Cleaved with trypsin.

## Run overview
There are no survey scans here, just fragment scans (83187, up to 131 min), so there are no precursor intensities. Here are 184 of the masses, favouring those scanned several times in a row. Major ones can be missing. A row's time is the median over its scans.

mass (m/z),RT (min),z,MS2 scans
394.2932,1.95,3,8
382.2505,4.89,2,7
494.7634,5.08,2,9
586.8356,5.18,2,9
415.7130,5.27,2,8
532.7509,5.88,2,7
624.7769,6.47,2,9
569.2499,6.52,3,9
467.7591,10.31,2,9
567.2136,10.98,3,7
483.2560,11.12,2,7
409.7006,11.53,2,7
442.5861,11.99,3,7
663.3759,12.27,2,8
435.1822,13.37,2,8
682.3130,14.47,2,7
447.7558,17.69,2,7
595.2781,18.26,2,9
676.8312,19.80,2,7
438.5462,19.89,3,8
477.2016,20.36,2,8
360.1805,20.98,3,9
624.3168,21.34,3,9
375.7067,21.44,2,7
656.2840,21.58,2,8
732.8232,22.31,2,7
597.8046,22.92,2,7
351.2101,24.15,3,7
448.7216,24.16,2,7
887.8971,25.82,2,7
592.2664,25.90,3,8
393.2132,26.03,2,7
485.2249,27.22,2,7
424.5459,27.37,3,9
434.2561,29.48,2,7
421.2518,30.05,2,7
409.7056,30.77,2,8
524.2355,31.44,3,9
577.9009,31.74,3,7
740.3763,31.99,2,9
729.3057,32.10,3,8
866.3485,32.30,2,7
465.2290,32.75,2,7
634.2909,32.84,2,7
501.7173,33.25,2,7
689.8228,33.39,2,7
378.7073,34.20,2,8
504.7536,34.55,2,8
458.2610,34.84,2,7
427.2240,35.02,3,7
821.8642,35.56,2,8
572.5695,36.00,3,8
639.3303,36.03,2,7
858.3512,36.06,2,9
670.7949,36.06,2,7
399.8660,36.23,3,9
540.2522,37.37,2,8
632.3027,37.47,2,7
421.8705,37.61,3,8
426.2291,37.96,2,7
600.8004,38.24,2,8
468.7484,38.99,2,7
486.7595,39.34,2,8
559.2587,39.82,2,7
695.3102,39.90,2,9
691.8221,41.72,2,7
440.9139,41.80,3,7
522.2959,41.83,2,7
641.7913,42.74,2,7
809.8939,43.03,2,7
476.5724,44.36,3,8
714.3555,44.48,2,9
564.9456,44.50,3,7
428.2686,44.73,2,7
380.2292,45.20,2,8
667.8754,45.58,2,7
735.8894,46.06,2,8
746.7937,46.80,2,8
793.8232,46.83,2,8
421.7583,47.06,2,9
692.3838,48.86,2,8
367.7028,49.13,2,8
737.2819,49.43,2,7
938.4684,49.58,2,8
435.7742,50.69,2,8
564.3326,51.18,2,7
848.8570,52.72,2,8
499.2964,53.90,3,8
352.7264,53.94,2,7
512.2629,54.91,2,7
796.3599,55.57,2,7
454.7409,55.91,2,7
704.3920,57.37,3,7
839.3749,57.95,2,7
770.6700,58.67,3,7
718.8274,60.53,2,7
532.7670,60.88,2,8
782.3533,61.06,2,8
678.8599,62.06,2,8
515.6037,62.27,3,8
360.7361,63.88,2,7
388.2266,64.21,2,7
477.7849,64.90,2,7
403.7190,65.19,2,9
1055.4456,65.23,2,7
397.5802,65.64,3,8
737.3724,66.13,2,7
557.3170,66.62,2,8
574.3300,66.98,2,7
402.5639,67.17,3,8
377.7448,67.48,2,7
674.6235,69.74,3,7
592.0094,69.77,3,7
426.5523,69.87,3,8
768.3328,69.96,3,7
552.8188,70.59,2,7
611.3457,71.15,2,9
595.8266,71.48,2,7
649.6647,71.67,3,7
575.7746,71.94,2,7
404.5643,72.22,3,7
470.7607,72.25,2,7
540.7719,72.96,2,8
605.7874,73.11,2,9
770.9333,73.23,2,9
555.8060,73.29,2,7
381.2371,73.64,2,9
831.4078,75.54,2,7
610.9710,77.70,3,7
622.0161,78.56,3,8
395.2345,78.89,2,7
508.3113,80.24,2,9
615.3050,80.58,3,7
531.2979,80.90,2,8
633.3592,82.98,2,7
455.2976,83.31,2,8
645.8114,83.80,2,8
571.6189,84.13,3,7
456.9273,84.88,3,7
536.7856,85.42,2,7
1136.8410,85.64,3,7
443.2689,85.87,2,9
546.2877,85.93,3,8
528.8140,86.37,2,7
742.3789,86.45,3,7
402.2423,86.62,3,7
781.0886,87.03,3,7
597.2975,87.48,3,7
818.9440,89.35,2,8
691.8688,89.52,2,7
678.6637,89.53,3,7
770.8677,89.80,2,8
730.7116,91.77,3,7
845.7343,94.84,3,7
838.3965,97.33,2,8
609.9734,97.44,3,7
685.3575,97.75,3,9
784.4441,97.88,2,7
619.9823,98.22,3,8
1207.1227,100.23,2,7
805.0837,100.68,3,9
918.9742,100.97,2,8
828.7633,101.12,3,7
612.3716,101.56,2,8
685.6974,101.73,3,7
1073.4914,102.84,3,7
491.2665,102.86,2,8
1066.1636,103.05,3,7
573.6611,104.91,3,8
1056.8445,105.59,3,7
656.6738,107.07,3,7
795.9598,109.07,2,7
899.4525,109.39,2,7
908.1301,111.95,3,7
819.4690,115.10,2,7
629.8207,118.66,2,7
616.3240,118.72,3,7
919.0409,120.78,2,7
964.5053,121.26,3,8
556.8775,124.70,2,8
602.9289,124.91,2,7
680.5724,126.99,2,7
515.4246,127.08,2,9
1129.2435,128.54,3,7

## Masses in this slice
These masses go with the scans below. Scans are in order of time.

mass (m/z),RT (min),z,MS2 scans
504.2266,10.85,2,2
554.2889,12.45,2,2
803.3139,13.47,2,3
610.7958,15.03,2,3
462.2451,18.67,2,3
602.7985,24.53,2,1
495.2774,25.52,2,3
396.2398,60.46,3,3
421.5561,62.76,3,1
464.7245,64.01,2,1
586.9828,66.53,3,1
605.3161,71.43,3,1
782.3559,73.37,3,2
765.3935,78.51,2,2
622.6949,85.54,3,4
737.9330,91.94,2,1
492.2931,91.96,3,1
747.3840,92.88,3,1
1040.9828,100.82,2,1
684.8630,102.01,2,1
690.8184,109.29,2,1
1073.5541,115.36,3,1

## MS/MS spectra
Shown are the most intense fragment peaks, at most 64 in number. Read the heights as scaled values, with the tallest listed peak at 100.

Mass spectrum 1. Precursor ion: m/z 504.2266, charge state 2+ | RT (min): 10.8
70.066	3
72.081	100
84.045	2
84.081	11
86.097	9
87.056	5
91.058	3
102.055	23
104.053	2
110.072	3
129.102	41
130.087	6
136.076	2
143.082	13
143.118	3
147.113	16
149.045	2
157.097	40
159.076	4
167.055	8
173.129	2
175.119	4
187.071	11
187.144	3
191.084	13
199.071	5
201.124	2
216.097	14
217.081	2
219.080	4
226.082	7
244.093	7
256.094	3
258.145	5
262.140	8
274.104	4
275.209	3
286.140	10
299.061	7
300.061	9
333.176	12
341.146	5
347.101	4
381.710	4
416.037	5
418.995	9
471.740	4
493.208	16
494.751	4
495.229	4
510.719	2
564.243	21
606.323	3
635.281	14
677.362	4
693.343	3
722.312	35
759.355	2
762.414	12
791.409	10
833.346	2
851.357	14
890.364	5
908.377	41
Fragment matches:
147.113	y1
262.140	y2
333.176	y3
493.208	y4
564.243	y5
635.281	y6
722.312	y7
851.357	y8
908.377	y9
157.097	b2
286.140	b3
130.087	y1-NH3
833.346	y8-H2O
890.364	y9-H2O
129.102	a2
258.145	a3
143.082	int. AA
159.076	int. SA
187.071	int. GE
199.071	int. ES-H2O
217.081	int. ES
256.094	int. GES-H2O
274.104	int. GES
347.101	int. C(cam)AD
72.081	imm V
84.045	imm E-H2O
84.081	imm K-NH3
102.055	imm E
Proposed peptide: VGESAAC(cam)ADK
Certainty: secure, 99%

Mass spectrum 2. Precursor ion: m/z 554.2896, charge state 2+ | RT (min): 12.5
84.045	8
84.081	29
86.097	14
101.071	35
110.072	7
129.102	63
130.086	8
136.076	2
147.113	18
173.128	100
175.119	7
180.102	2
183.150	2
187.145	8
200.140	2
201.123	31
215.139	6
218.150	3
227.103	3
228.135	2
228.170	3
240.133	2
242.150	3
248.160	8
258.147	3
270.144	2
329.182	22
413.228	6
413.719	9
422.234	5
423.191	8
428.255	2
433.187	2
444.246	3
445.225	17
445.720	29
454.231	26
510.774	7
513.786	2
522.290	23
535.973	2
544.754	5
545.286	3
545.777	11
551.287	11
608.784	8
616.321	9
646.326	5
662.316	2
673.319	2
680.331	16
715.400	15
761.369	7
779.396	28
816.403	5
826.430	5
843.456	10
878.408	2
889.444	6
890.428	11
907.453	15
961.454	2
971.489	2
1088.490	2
Fragment matches:
147.113	y1
423.191	y3
551.287	y4
680.331	y5
779.396	y6
907.453	y7
454.231	y7++
510.774	y8++
201.123	b2
329.182	b3
428.255	b4
129.102	y1-H2O
130.086	y1-NH3
258.147	y2-H2O
662.316	y5-H2O
715.400	y6-CH4SO
843.456	y7-CH4SO
889.444	y7-H2O
890.428	y7-NH3
422.234	y7-CH4SO++
445.225	y7-H2O++
445.720	y7-NH3++
173.128	a2
522.290	precursor-CH4SO++
545.286	precursor-H2O++
545.777	precursor-NH3++
200.140	int. QV-CO
228.135	int. QV
242.150	int. LQ
84.045	imm E-H2O
84.081	imm K-NH3
86.097	imm L/I
101.071	imm Q
Proposed peptide: SLQVEKM(ox)EK
Certainty: secure, 99%

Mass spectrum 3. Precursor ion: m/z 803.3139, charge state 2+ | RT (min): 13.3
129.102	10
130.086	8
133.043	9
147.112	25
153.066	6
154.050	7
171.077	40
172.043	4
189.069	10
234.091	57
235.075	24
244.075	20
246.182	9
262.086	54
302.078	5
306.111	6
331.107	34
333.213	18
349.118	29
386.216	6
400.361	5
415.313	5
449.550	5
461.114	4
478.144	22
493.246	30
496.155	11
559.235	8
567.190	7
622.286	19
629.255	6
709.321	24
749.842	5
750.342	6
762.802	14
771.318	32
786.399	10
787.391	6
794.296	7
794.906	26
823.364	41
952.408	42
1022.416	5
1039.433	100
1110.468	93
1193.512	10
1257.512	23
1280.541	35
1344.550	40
Fragment matches:
147.112	y1
246.182	y2
333.213	y3
493.246	y4
622.286	y5
709.321	y6
823.364	y7
952.408	y8
1039.433	y9
1110.468	y10
1257.512	y11
629.255	y11++
1344.550	y12
262.086	b2
349.118	b3
496.155	b4
567.190	b5
129.102	y1-H2O
130.086	y1-NH3
1022.416	y9-NH3
1193.512	y11-CH4SO
1280.541	y12-CH4SO
244.075	b2-H2O
331.107	b3-H2O
478.144	b4-H2O
133.043	a1
234.091	a2
771.318	precursor-CH4SO++
794.296	precursor-H2O++
235.075	int. SM(ox)
306.111	int. SM(ox)A
Proposed peptide: C(cam)TSM(ox)ASENSEC(cam)SVK
Certainty: secure, 99%

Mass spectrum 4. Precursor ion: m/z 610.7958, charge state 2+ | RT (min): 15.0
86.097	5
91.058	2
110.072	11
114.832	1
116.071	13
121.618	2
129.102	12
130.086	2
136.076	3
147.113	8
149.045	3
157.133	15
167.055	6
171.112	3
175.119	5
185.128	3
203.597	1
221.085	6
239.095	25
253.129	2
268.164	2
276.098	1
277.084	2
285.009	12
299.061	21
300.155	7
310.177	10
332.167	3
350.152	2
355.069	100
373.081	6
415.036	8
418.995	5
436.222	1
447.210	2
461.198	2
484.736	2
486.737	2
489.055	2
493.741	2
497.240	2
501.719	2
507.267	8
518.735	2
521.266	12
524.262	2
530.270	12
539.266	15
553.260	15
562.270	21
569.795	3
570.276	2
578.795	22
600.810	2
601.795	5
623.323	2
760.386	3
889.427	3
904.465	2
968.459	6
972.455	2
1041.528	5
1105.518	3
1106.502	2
Fragment matches:
116.071	y1
253.129	y2
524.262	y4
623.323	y5
760.386	y6
889.427	y7
518.735	y8++
185.128	b2
332.167	b3
461.198	b4
968.459	b8
484.736	b8++
1105.518	b9
553.260	b9++
350.152	y3-H2O
486.737	y8-CH4SO++
268.164	b3-CH4SO
904.465	b8-CH4SO
1041.528	b9-CH4SO
157.133	a2
578.795	precursor-CH4SO++
601.795	precursor-H2O++
86.097	imm L/I
110.072	imm H
Proposed peptide: AIM(ox)EHVRDHP
Certainty: secure, 99%

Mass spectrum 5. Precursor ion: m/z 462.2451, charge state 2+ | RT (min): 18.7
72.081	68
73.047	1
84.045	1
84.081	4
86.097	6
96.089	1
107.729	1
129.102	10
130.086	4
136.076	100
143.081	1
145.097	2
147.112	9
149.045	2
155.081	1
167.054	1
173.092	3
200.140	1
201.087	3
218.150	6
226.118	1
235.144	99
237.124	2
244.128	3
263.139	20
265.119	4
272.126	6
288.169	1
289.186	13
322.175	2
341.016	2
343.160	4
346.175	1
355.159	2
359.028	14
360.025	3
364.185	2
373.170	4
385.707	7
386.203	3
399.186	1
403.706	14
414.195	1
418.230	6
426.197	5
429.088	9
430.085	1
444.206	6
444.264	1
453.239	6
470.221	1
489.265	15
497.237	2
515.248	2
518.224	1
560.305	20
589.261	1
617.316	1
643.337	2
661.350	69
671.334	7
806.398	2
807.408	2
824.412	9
Fragment matches:
147.112	y1
218.150	y2
289.186	y3
418.230	y4
489.265	y5
560.305	y6
661.350	y7
824.412	y8
263.139	b2
364.185	b3
129.102	y1-H2O
130.086	y1-NH3
200.140	y2-H2O
643.337	y7-H2O
322.175	y7-H2O++
806.398	y8-H2O
403.706	y8-H2O++
346.175	b3-H2O
235.144	a2
453.239	precursor-H2O++
143.081	int. AA
145.097	int. TA-CO
155.081	int. TA-H2O
173.092	int. TA
201.087	int. AE
226.118	int. TAA-H2O
237.124	int. YT-CO
244.128	int. TAA
265.119	int. YT
272.126	int. AAE
343.160	int. AAEA
373.170	int. TAAE
72.081	imm V
84.045	imm E-H2O
84.081	imm K-NH3
136.076	imm Y
Proposed peptide: VYTAAEAAK
Certainty: secure, 99%

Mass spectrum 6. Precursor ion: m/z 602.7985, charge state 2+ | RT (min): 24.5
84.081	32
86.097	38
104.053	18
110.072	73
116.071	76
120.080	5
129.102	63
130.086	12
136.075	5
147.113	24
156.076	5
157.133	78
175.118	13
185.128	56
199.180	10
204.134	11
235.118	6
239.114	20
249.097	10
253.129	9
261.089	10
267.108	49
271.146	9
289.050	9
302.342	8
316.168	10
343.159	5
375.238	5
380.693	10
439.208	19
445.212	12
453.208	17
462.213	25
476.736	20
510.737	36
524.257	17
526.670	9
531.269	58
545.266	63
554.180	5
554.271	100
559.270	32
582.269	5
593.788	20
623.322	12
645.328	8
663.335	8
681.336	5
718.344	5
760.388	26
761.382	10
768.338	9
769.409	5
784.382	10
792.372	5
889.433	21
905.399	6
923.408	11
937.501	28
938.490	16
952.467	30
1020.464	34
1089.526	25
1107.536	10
Against scan 4, this peptide measures about 15.99 Da lighter. Recurring here: that scan's b2, y1, y2, y4, y5, y6 and y7. Shifted by that mass, divided by the ion's charge: scan 4's b3 to 316.168, b4 to 445.212, b8 to 952.467, b8++ to 476.736, b9 to 1089.526.
Fragment matches:
116.071	y1
253.129	y2
524.257	y4
623.322	y5
760.388	y6
380.693	y6++
889.433	y7
1020.464	y8
510.737	y8++
185.128	b2
316.168	b3
445.212	b4
582.269	b5
681.336	b6
952.467	b8
476.736	b8++
1089.526	b9
545.266	b9++
235.118	y2-H2O
663.335	b6-H2O
157.133	a2
554.271	a5
593.788	precursor-H2O++
239.114	int. EH-CO
249.097	int. EH-H2O
261.089	int. ME
267.108	int. EH
86.097	imm L/I
104.053	imm M
110.072	imm H
Proposed peptide: AIMEHVRDHP
Certainty: secure, 99%

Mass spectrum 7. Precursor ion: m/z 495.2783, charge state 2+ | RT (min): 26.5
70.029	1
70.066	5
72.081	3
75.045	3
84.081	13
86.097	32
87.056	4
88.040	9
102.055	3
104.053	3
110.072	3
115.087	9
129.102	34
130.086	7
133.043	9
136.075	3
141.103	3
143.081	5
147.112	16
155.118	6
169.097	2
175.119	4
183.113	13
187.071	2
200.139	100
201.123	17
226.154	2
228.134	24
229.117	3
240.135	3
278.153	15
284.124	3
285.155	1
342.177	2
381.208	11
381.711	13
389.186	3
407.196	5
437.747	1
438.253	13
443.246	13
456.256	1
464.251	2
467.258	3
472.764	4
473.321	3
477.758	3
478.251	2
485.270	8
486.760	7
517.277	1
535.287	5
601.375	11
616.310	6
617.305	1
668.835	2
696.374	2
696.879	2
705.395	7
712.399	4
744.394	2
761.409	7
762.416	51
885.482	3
Fragment matches:
147.112	y1
278.153	y2
407.196	y3
535.287	y4
705.395	y6
762.416	y7
381.711	y7++
438.253	y8++
228.134	b2
285.155	b3
342.177	b4
712.399	b7
129.102	y1-H2O
130.086	y1-NH3
389.186	y3-H2O
517.277	y4-H2O
87.056	a1
200.139	a2
486.760	precursor-NH3++
84.081	imm K-NH3
86.097	imm L/I
102.055	imm E
104.053	imm M
Proposed peptide: NIGGIKEMK
Certainty: uncertain, 50%
Other contenders: NLGGIKEMK, uncertain, 50%
These differ only by I and L, which have the same mass.

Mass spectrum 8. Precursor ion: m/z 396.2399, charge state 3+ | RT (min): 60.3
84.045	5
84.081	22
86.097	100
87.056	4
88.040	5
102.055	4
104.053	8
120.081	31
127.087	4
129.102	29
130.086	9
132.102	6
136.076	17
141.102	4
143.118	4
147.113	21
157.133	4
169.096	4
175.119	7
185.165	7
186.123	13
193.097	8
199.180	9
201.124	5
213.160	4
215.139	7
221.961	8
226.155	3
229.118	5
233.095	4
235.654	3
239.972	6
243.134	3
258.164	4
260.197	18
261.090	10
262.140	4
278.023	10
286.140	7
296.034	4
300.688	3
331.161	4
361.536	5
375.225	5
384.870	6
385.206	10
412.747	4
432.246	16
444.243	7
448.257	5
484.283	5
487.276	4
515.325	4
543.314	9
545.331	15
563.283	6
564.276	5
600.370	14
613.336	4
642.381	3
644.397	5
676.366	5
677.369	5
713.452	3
Fragment matches:
147.113	y1
260.197	y2
375.225	y3
432.246	y4
545.331	y5
644.397	y6
331.161	b3
444.243	b4
543.314	b5
642.381	b6
129.102	y1-H2O
130.086	y1-NH3
286.140	int. IGD
385.206	int. VIGD
84.081	imm K-NH3
86.097	imm L/I
88.040	imm D
Proposed peptide: SKDLVVIGDIK
Certainty: secure, 99%

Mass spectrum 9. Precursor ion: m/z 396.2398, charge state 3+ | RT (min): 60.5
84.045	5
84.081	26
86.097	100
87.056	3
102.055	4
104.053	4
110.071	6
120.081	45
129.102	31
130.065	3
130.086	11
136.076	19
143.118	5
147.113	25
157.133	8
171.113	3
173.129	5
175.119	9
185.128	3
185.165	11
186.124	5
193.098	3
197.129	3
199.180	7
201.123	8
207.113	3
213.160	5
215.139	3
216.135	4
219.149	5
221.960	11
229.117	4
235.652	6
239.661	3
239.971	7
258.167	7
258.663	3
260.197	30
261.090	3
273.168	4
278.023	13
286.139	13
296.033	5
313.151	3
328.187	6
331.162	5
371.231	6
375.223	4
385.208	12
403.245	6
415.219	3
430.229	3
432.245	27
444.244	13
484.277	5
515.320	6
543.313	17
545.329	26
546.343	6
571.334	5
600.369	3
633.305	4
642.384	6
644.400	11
Same precursor as scan 8 and at about the same time. Shared peaks include that scan's b5, b6, y1, y2, y3, y4, y5 and y6.
Fragment matches:
147.113	y1
260.197	y2
375.223	y3
432.245	y4
545.329	y5
273.168	y5++
644.400	y6
216.135	b2
331.162	b3
444.244	b4
543.313	b5
642.384	b6
129.102	y1-H2O
130.086	y1-NH3
415.219	y4-NH3
313.151	b3-H2O
515.320	a5
143.118	int. IG-CO
171.113	int. IG
185.165	int. LV-CO
201.123	int. DL-CO
213.160	int. LV
229.117	int. DL
286.139	int. IGD
328.187	int. DLV
385.208	int. VIGD
84.081	imm K-NH3
86.097	imm L/I
Proposed peptide: SKDLVVIGDIK
Certainty: secure, 99%

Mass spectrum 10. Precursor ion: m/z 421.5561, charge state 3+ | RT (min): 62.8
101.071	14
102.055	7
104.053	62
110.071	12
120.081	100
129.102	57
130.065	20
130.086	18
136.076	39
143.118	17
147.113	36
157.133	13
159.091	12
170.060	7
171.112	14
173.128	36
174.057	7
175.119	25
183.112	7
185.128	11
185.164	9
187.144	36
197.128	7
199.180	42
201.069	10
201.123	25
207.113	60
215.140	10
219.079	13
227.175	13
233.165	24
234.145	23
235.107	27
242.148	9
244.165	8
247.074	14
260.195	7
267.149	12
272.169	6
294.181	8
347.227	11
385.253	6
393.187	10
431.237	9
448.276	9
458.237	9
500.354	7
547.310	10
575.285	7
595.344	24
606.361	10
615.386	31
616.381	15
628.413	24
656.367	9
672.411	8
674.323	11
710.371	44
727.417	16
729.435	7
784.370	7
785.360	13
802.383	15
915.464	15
Fragment matches:
147.113	y1
294.181	y2
431.237	y3
674.323	y5
802.383	y6
915.464	y7
458.237	y7++
575.285	y9++
201.123	b2
129.102	y1-H2O
130.086	y1-NH3
784.370	y6-H2O
785.360	y6-NH3
393.187	y6-NH3++
183.112	b2-H2O
173.128	a2
101.071	imm Q
110.071	imm H
120.081	imm F
Proposed peptide: LSFLQQDHFK
Certainty: secure, 99%

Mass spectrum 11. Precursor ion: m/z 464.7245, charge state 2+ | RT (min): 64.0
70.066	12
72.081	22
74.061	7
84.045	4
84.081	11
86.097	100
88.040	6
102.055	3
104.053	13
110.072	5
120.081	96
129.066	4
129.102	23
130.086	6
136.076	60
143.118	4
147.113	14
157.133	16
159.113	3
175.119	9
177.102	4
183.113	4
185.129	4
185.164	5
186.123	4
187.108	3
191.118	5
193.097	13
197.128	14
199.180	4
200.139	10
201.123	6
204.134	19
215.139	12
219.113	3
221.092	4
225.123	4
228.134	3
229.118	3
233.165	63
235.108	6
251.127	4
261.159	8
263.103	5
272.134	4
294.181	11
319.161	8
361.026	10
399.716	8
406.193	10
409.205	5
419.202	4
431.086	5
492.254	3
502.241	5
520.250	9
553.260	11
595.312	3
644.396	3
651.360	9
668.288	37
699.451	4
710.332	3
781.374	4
Fragment matches:
147.113	y1
204.134	y2
319.161	y3
406.193	y4
553.260	y5
668.288	y6
781.374	y7
261.159	b2
129.102	y1-H2O
130.086	y1-NH3
186.123	y2-H2O
187.108	y2-NH3
233.165	a2
201.123	int. ID-CO
229.118	int. ID
235.108	int. FS
263.103	int. DF
84.081	imm K-NH3
86.097	imm L/I
88.040	imm D
120.081	imm F
Proposed peptide: FIDFSDGK
Certainty: secure, 98%

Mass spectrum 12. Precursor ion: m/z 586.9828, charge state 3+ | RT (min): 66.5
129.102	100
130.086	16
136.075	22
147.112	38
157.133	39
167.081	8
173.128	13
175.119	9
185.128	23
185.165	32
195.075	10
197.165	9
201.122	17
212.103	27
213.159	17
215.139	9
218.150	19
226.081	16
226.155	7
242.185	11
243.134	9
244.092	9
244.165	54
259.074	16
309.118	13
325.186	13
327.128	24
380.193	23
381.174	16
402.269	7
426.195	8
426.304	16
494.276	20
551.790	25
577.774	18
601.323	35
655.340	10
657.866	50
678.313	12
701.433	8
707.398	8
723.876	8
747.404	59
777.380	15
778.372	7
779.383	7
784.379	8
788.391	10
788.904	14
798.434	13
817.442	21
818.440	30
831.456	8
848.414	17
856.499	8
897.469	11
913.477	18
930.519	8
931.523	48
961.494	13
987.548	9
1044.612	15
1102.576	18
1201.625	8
Fragment matches:
147.112	y1
218.150	y2
402.269	y4
817.442	y8
930.519	y9
987.548	y10
494.276	y10++
1102.576	y11
551.790	y11++
1201.625	y12
601.323	y12++
657.866	y13++
707.398	y14++
244.092	b2
129.102	y1-H2O
130.086	y1-NH3
201.122	y2-NH3
226.081	b2-H2O
327.128	b3-H2O
426.195	b4-H2O
818.440	y8 isotope
931.523	y9 isotope
Proposed peptide: ENTVIVDGLGDKDAIAK at M+1
Certainty: secure, 99%

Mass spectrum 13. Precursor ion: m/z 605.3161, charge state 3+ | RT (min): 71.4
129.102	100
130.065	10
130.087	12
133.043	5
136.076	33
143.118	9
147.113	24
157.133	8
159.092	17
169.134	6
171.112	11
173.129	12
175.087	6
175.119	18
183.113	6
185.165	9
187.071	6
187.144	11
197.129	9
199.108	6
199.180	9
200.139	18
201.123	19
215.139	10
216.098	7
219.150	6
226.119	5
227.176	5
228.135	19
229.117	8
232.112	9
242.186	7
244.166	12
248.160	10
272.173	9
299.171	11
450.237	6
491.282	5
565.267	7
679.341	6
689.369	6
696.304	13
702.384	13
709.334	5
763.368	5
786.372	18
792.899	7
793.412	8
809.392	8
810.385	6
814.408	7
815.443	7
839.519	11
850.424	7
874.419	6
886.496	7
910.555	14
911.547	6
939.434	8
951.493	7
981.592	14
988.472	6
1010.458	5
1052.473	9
Fragment matches:
147.113	y1
248.160	y2
450.237	y4
565.267	y5
696.304	y6
809.392	y7
1052.473	y9
786.372	y13++
850.424	y14++
242.186	b2
129.102	y1-H2O
130.087	y1-NH3
136.076	imm Y
Proposed peptide: LKDLYKNEIMDAMTK at M+1
Certainty: secure, 99%

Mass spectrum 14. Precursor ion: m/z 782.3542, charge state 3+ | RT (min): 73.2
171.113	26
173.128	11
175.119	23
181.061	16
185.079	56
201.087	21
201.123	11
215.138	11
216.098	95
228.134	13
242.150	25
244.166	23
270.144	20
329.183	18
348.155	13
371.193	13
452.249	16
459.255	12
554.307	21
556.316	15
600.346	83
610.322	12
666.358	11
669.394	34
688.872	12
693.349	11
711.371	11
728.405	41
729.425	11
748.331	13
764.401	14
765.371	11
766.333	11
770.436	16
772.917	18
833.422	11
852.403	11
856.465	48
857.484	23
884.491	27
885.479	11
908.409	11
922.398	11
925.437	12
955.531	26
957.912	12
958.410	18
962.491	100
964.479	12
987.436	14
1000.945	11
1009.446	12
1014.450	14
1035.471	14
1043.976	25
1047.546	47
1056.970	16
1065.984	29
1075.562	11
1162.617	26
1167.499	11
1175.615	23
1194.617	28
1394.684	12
Fragment matches: no assignments
Proposed peptide: no confident match

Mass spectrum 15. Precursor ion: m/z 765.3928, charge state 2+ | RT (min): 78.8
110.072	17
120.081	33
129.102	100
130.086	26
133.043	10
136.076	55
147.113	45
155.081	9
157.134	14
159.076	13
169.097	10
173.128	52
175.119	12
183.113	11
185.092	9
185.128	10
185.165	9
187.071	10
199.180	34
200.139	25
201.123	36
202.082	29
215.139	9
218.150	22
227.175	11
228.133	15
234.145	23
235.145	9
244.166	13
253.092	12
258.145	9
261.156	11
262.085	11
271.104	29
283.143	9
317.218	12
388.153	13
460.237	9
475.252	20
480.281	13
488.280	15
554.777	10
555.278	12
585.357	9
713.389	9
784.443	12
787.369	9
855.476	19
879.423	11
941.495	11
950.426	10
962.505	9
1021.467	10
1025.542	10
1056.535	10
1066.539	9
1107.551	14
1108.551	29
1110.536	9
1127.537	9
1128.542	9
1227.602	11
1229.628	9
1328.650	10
Fragment matches:
147.113	y1
218.150	y2
317.218	y3
480.281	y4
1056.535	y9
1227.602	y11
1328.650	y12
201.123	b2
950.426	b9
129.102	y1-H2O
130.086	y1-NH3
200.139	y2-H2O
183.113	b2-H2O
173.128	a2
120.081	imm F
136.076	imm Y
Proposed peptide: SLTGNDSFQVYVAK at M+1
Certainty: secure, 99%

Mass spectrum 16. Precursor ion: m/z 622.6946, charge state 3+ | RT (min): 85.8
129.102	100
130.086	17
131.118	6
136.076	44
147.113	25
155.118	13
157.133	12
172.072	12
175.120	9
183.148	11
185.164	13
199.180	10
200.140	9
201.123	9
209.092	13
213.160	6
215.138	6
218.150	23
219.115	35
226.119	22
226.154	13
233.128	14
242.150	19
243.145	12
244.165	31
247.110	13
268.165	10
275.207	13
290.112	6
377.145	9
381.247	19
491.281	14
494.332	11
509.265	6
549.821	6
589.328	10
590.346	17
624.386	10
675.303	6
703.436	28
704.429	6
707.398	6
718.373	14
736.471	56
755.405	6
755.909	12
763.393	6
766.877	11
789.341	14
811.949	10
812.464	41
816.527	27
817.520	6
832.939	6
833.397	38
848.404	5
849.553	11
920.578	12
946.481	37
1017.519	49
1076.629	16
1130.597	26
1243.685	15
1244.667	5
Fragment matches:
147.113	y1
218.150	y2
589.328	y5
718.373	y6
833.397	y7
946.481	y8
1017.519	y9
509.265	y9++
1130.597	y10
1243.685	y11
707.398	y13++
812.464	y15++
243.145	b2
736.471	b7
849.553	b8
129.102	y1-H2O
130.086	y1-NH3
200.140	y2-H2O
201.123	y2-NH3
226.119	b2-NH3
268.165	int. PLG
381.247	int. PLGL
494.332	int. PLGLI
Proposed peptide: KNPLGLIIALDENKEAK
Certainty: secure, 99%
Looks chimeric with: M(ox)VADLENPYILVTDKK [z=3] - b2 247.110, y2 275.207, y4 491.281, y5 590.346, b6 675.303, y6 703.436, b7 789.341, y9 1076.629

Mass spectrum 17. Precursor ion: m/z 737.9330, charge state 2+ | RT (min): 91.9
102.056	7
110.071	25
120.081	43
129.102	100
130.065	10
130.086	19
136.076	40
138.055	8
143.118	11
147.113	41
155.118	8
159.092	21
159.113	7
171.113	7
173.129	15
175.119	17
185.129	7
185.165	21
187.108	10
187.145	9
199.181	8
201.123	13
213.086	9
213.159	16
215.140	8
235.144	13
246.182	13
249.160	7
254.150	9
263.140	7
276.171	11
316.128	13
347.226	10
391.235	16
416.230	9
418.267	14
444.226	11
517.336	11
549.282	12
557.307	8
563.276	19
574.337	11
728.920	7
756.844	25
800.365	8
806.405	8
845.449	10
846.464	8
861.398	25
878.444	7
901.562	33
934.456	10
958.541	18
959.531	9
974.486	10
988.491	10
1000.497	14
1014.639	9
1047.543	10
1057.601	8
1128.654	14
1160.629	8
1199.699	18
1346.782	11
Fragment matches:
147.113	y1
246.182	y2
347.226	y3
418.267	y4
517.336	y5
1014.639	y10
1199.699	y12
1346.782	y13
276.171	b2
574.337	b5
845.449	b8
958.541	b9
1057.601	b10
1128.654	b11
129.102	y1-H2O
130.086	y1-NH3
444.226	b4-NH3
557.307	b5-NH3
728.920	precursor-H2O++
120.081	imm F
Proposed peptide: KFANIGDVIVATVK
Certainty: secure, 99%

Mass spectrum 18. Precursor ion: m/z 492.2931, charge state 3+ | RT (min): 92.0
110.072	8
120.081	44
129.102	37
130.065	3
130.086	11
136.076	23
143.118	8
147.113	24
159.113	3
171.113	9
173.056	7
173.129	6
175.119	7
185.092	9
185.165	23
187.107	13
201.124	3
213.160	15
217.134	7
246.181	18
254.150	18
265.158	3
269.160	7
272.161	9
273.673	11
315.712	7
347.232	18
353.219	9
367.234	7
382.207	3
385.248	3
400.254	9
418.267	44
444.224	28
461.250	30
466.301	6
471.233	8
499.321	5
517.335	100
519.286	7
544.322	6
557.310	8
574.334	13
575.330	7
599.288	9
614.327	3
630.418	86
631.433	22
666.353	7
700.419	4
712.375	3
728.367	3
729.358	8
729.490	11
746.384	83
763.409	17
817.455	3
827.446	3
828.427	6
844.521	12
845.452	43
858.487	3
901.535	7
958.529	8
The same neutral mass as scan 17, in a different charge state and at about the same time. Shared peaks include scan 17's b5, b8, b9, y1, y2, y3, y4 and y5.
Fragment matches:
147.113	y1
246.181	y2
347.232	y3
418.267	y4
517.335	y5
630.418	y6
315.712	y6++
729.490	y7
844.521	y8
901.535	y9
461.250	b4
574.334	b5
746.384	b7
845.452	b8
958.529	b9
129.102	y1-H2O
130.086	y1-NH3
400.254	y4-H2O
201.124	y4-NH3++
499.321	y5-H2O
444.224	b4-NH3
557.310	b5-NH3
614.327	b6-NH3
728.367	b7-H2O
729.358	b7-NH3
827.446	b8-H2O
828.427	b8-NH3
817.455	a8
143.118	int. IG-CO
171.113	int. IG
173.056	int. GD
185.165	int. VI-CO
213.160	int. VI
254.150	int. VAT-H2O
272.161	int. VAT
385.248	int. IVAT
120.081	imm F
Proposed peptide: KFANIGDVIVATVK
Certainty: secure, 99%

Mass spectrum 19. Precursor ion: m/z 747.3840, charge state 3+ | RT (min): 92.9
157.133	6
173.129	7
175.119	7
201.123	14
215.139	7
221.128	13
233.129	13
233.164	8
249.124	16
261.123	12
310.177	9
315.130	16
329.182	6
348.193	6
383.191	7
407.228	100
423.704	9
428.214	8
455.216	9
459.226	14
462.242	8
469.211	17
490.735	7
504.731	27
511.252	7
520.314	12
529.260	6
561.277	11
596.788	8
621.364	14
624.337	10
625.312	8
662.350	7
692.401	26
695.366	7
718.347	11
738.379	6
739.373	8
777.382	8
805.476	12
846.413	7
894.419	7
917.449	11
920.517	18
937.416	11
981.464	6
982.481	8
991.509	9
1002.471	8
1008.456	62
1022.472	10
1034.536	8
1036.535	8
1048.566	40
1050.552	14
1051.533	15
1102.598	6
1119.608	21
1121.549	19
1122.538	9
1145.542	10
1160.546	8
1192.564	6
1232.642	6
Fragment matches:
310.177	y2
407.228	y3
520.314	y4
621.364	y5
692.401	y6
805.476	y7
920.517	y8
1048.566	y10
1119.608	y11
462.242	b4
662.350	b6
777.382	b7
937.416	b8
469.211	b8++
1008.456	b9
504.731	b9++
1121.549	b10
561.277	b10++
1192.564	b11
596.788	b11++
625.312	b12++
718.347	b14++
917.449	b18++
1102.598	y11-NH3
173.129	int. VT-CO
201.123	int. VT
215.139	int. TI
233.129	int. PY-CO
261.123	int. PY
315.130	int. AGAD
Proposed peptide: NPIHVTDC(cam)ALAGADIATIPYK
Certainty: secure, 99%

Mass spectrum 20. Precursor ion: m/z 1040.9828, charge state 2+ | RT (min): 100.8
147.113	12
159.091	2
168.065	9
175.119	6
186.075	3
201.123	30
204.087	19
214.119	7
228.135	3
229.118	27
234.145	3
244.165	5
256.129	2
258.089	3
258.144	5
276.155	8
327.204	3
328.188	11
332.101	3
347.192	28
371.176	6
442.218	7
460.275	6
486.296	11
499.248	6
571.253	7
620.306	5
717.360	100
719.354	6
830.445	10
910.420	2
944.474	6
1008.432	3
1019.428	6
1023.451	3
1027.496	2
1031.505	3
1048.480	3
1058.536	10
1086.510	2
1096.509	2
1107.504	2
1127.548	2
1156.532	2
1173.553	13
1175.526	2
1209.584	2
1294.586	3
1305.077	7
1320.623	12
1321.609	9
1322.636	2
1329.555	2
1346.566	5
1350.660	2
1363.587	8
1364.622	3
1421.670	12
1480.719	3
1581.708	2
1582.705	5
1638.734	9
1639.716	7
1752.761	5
Fragment matches:
147.113	y1
276.155	y2
347.192	y3
460.275	y4
620.306	y5
717.360	y6
830.445	y7
944.474	y8
1058.536	y9
1173.553	y10
1320.623	y11
1421.670	y12
1581.708	y13
1638.734	y14
1752.761	y15
229.118	b2
328.188	b3
499.248	b5
1363.587	b12
258.144	y2-H2O
1156.532	y10-NH3
1346.566	b12-NH3
201.123	a2
214.119	int. VN
228.135	int. NL
258.089	int. PC(cam)
327.204	int. IVN
332.101	int. NGC(cam)
371.176	int. LPC(cam)
571.253	int. PC(cam)IAE
1582.705	y13 isotope
Proposed peptide: DIVNGC(cam)TFDNNLPC(cam)IAEK at M+1
Certainty: secure, 99%

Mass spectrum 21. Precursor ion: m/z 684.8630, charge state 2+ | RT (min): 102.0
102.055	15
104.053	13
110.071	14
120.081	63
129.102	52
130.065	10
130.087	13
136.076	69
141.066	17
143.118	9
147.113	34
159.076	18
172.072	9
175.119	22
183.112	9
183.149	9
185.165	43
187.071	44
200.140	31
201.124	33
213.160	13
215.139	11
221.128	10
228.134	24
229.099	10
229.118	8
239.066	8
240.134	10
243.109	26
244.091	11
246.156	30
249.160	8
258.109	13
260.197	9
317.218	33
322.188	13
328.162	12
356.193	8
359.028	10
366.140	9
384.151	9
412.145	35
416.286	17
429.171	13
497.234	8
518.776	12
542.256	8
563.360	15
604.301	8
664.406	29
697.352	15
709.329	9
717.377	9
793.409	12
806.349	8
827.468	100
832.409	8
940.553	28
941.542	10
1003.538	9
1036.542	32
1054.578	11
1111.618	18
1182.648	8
Fragment matches:
147.113	y1
260.197	y2
317.218	y3
416.286	y4
563.360	y5
664.406	y6
827.468	y7
940.553	y8
1054.578	y9
1111.618	y10
1182.648	y11
187.071	b2
258.109	b3
429.171	b5
542.256	b6
129.102	y1-H2O
130.087	y1-NH3
412.145	b5-NH3
159.076	a2
172.072	int. GN
200.140	int. NI-CO
228.134	int. NI
243.109	int. AGN
244.091	int. DAG
356.193	int. AGNI
120.081	imm F
136.076	imm Y
Proposed peptide: ADAGNIYTFVGLK
Certainty: secure, 99%

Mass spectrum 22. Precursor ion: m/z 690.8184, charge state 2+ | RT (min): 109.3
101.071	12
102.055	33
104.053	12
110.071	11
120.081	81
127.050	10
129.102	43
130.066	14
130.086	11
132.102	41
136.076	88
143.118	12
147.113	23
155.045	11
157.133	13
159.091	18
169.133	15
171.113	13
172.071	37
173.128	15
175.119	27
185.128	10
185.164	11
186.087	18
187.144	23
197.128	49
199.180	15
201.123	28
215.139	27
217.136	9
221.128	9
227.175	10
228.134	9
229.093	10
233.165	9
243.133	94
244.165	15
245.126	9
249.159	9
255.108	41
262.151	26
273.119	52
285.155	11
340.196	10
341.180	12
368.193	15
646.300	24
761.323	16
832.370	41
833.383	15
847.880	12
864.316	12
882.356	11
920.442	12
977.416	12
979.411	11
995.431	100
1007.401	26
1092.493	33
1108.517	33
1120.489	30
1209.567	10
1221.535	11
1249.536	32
Fragment matches: no assignments
Proposed peptide: unidentified

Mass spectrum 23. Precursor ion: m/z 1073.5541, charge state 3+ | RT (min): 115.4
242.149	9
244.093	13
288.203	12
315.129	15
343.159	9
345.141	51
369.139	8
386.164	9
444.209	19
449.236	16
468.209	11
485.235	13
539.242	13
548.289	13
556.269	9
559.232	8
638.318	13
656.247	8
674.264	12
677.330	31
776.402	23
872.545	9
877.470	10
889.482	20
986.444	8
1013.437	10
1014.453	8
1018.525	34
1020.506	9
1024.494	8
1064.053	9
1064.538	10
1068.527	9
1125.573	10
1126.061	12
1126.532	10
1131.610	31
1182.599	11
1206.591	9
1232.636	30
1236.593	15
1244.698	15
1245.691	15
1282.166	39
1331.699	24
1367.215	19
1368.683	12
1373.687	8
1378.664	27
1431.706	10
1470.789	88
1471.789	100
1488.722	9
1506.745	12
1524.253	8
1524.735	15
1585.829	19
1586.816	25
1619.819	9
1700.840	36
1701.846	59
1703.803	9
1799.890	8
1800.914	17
Fragment matches:
449.236	y4
877.470	y8
1378.664	y13
1506.745	y14
1619.819	y15
1125.573	y21++
1232.636	y23++
1282.166	y24++
1331.699	y25++
1367.215	y26++
1524.253	y29++
242.149	b3
485.235	b5
556.269	b6
468.209	b5-NH3
539.242	b6-NH3
638.318	b7-NH3
315.129	int. ANE
386.164	int. ANEA
Proposed peptide: AVANEAVVTLDLAEAMLKGDTIDDSLITNSK at M+1
Certainty: probable, 90%

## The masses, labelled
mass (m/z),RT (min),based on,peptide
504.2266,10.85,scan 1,VGESAAC(cam)ADK
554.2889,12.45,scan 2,SLQVEKM(ox)EK
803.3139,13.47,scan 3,C(cam)TSM(ox)ASENSEC(cam)SVK
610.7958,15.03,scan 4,AIM(ox)EHVRDHP
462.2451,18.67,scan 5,VYTAAEAAK
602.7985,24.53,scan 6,AIMEHVRDHP
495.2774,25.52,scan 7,NIGGIKEMK (I or L uncertain)
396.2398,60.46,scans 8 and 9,SKDLVVIGDIK
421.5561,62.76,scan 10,LSFLQQDHFK
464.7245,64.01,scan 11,FIDFSDGK
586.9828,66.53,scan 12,ENTVIVDGLGDKDAIAK at M+1
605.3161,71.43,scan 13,LKDLYKNEIMDAMTK at M+1
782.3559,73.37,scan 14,not assigned
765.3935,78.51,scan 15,SLTGNDSFQVYVAK at M+1
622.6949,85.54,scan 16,KNPLGLIIALDENKEAK
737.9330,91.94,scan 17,KFANIGDVIVATVK
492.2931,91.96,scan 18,KFANIGDVIVATVK
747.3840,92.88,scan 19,NPIHVTDC(cam)ALAGADIATIPYK
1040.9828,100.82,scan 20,DIVNGC(cam)TFDNNLPC(cam)IAEK at M+1
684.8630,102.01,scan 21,ADAGNIYTFVGLK
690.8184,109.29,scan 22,not assigned
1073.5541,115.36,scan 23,AVANEAVVTLDLAEAMLKGDTIDDSLITNSK at M+1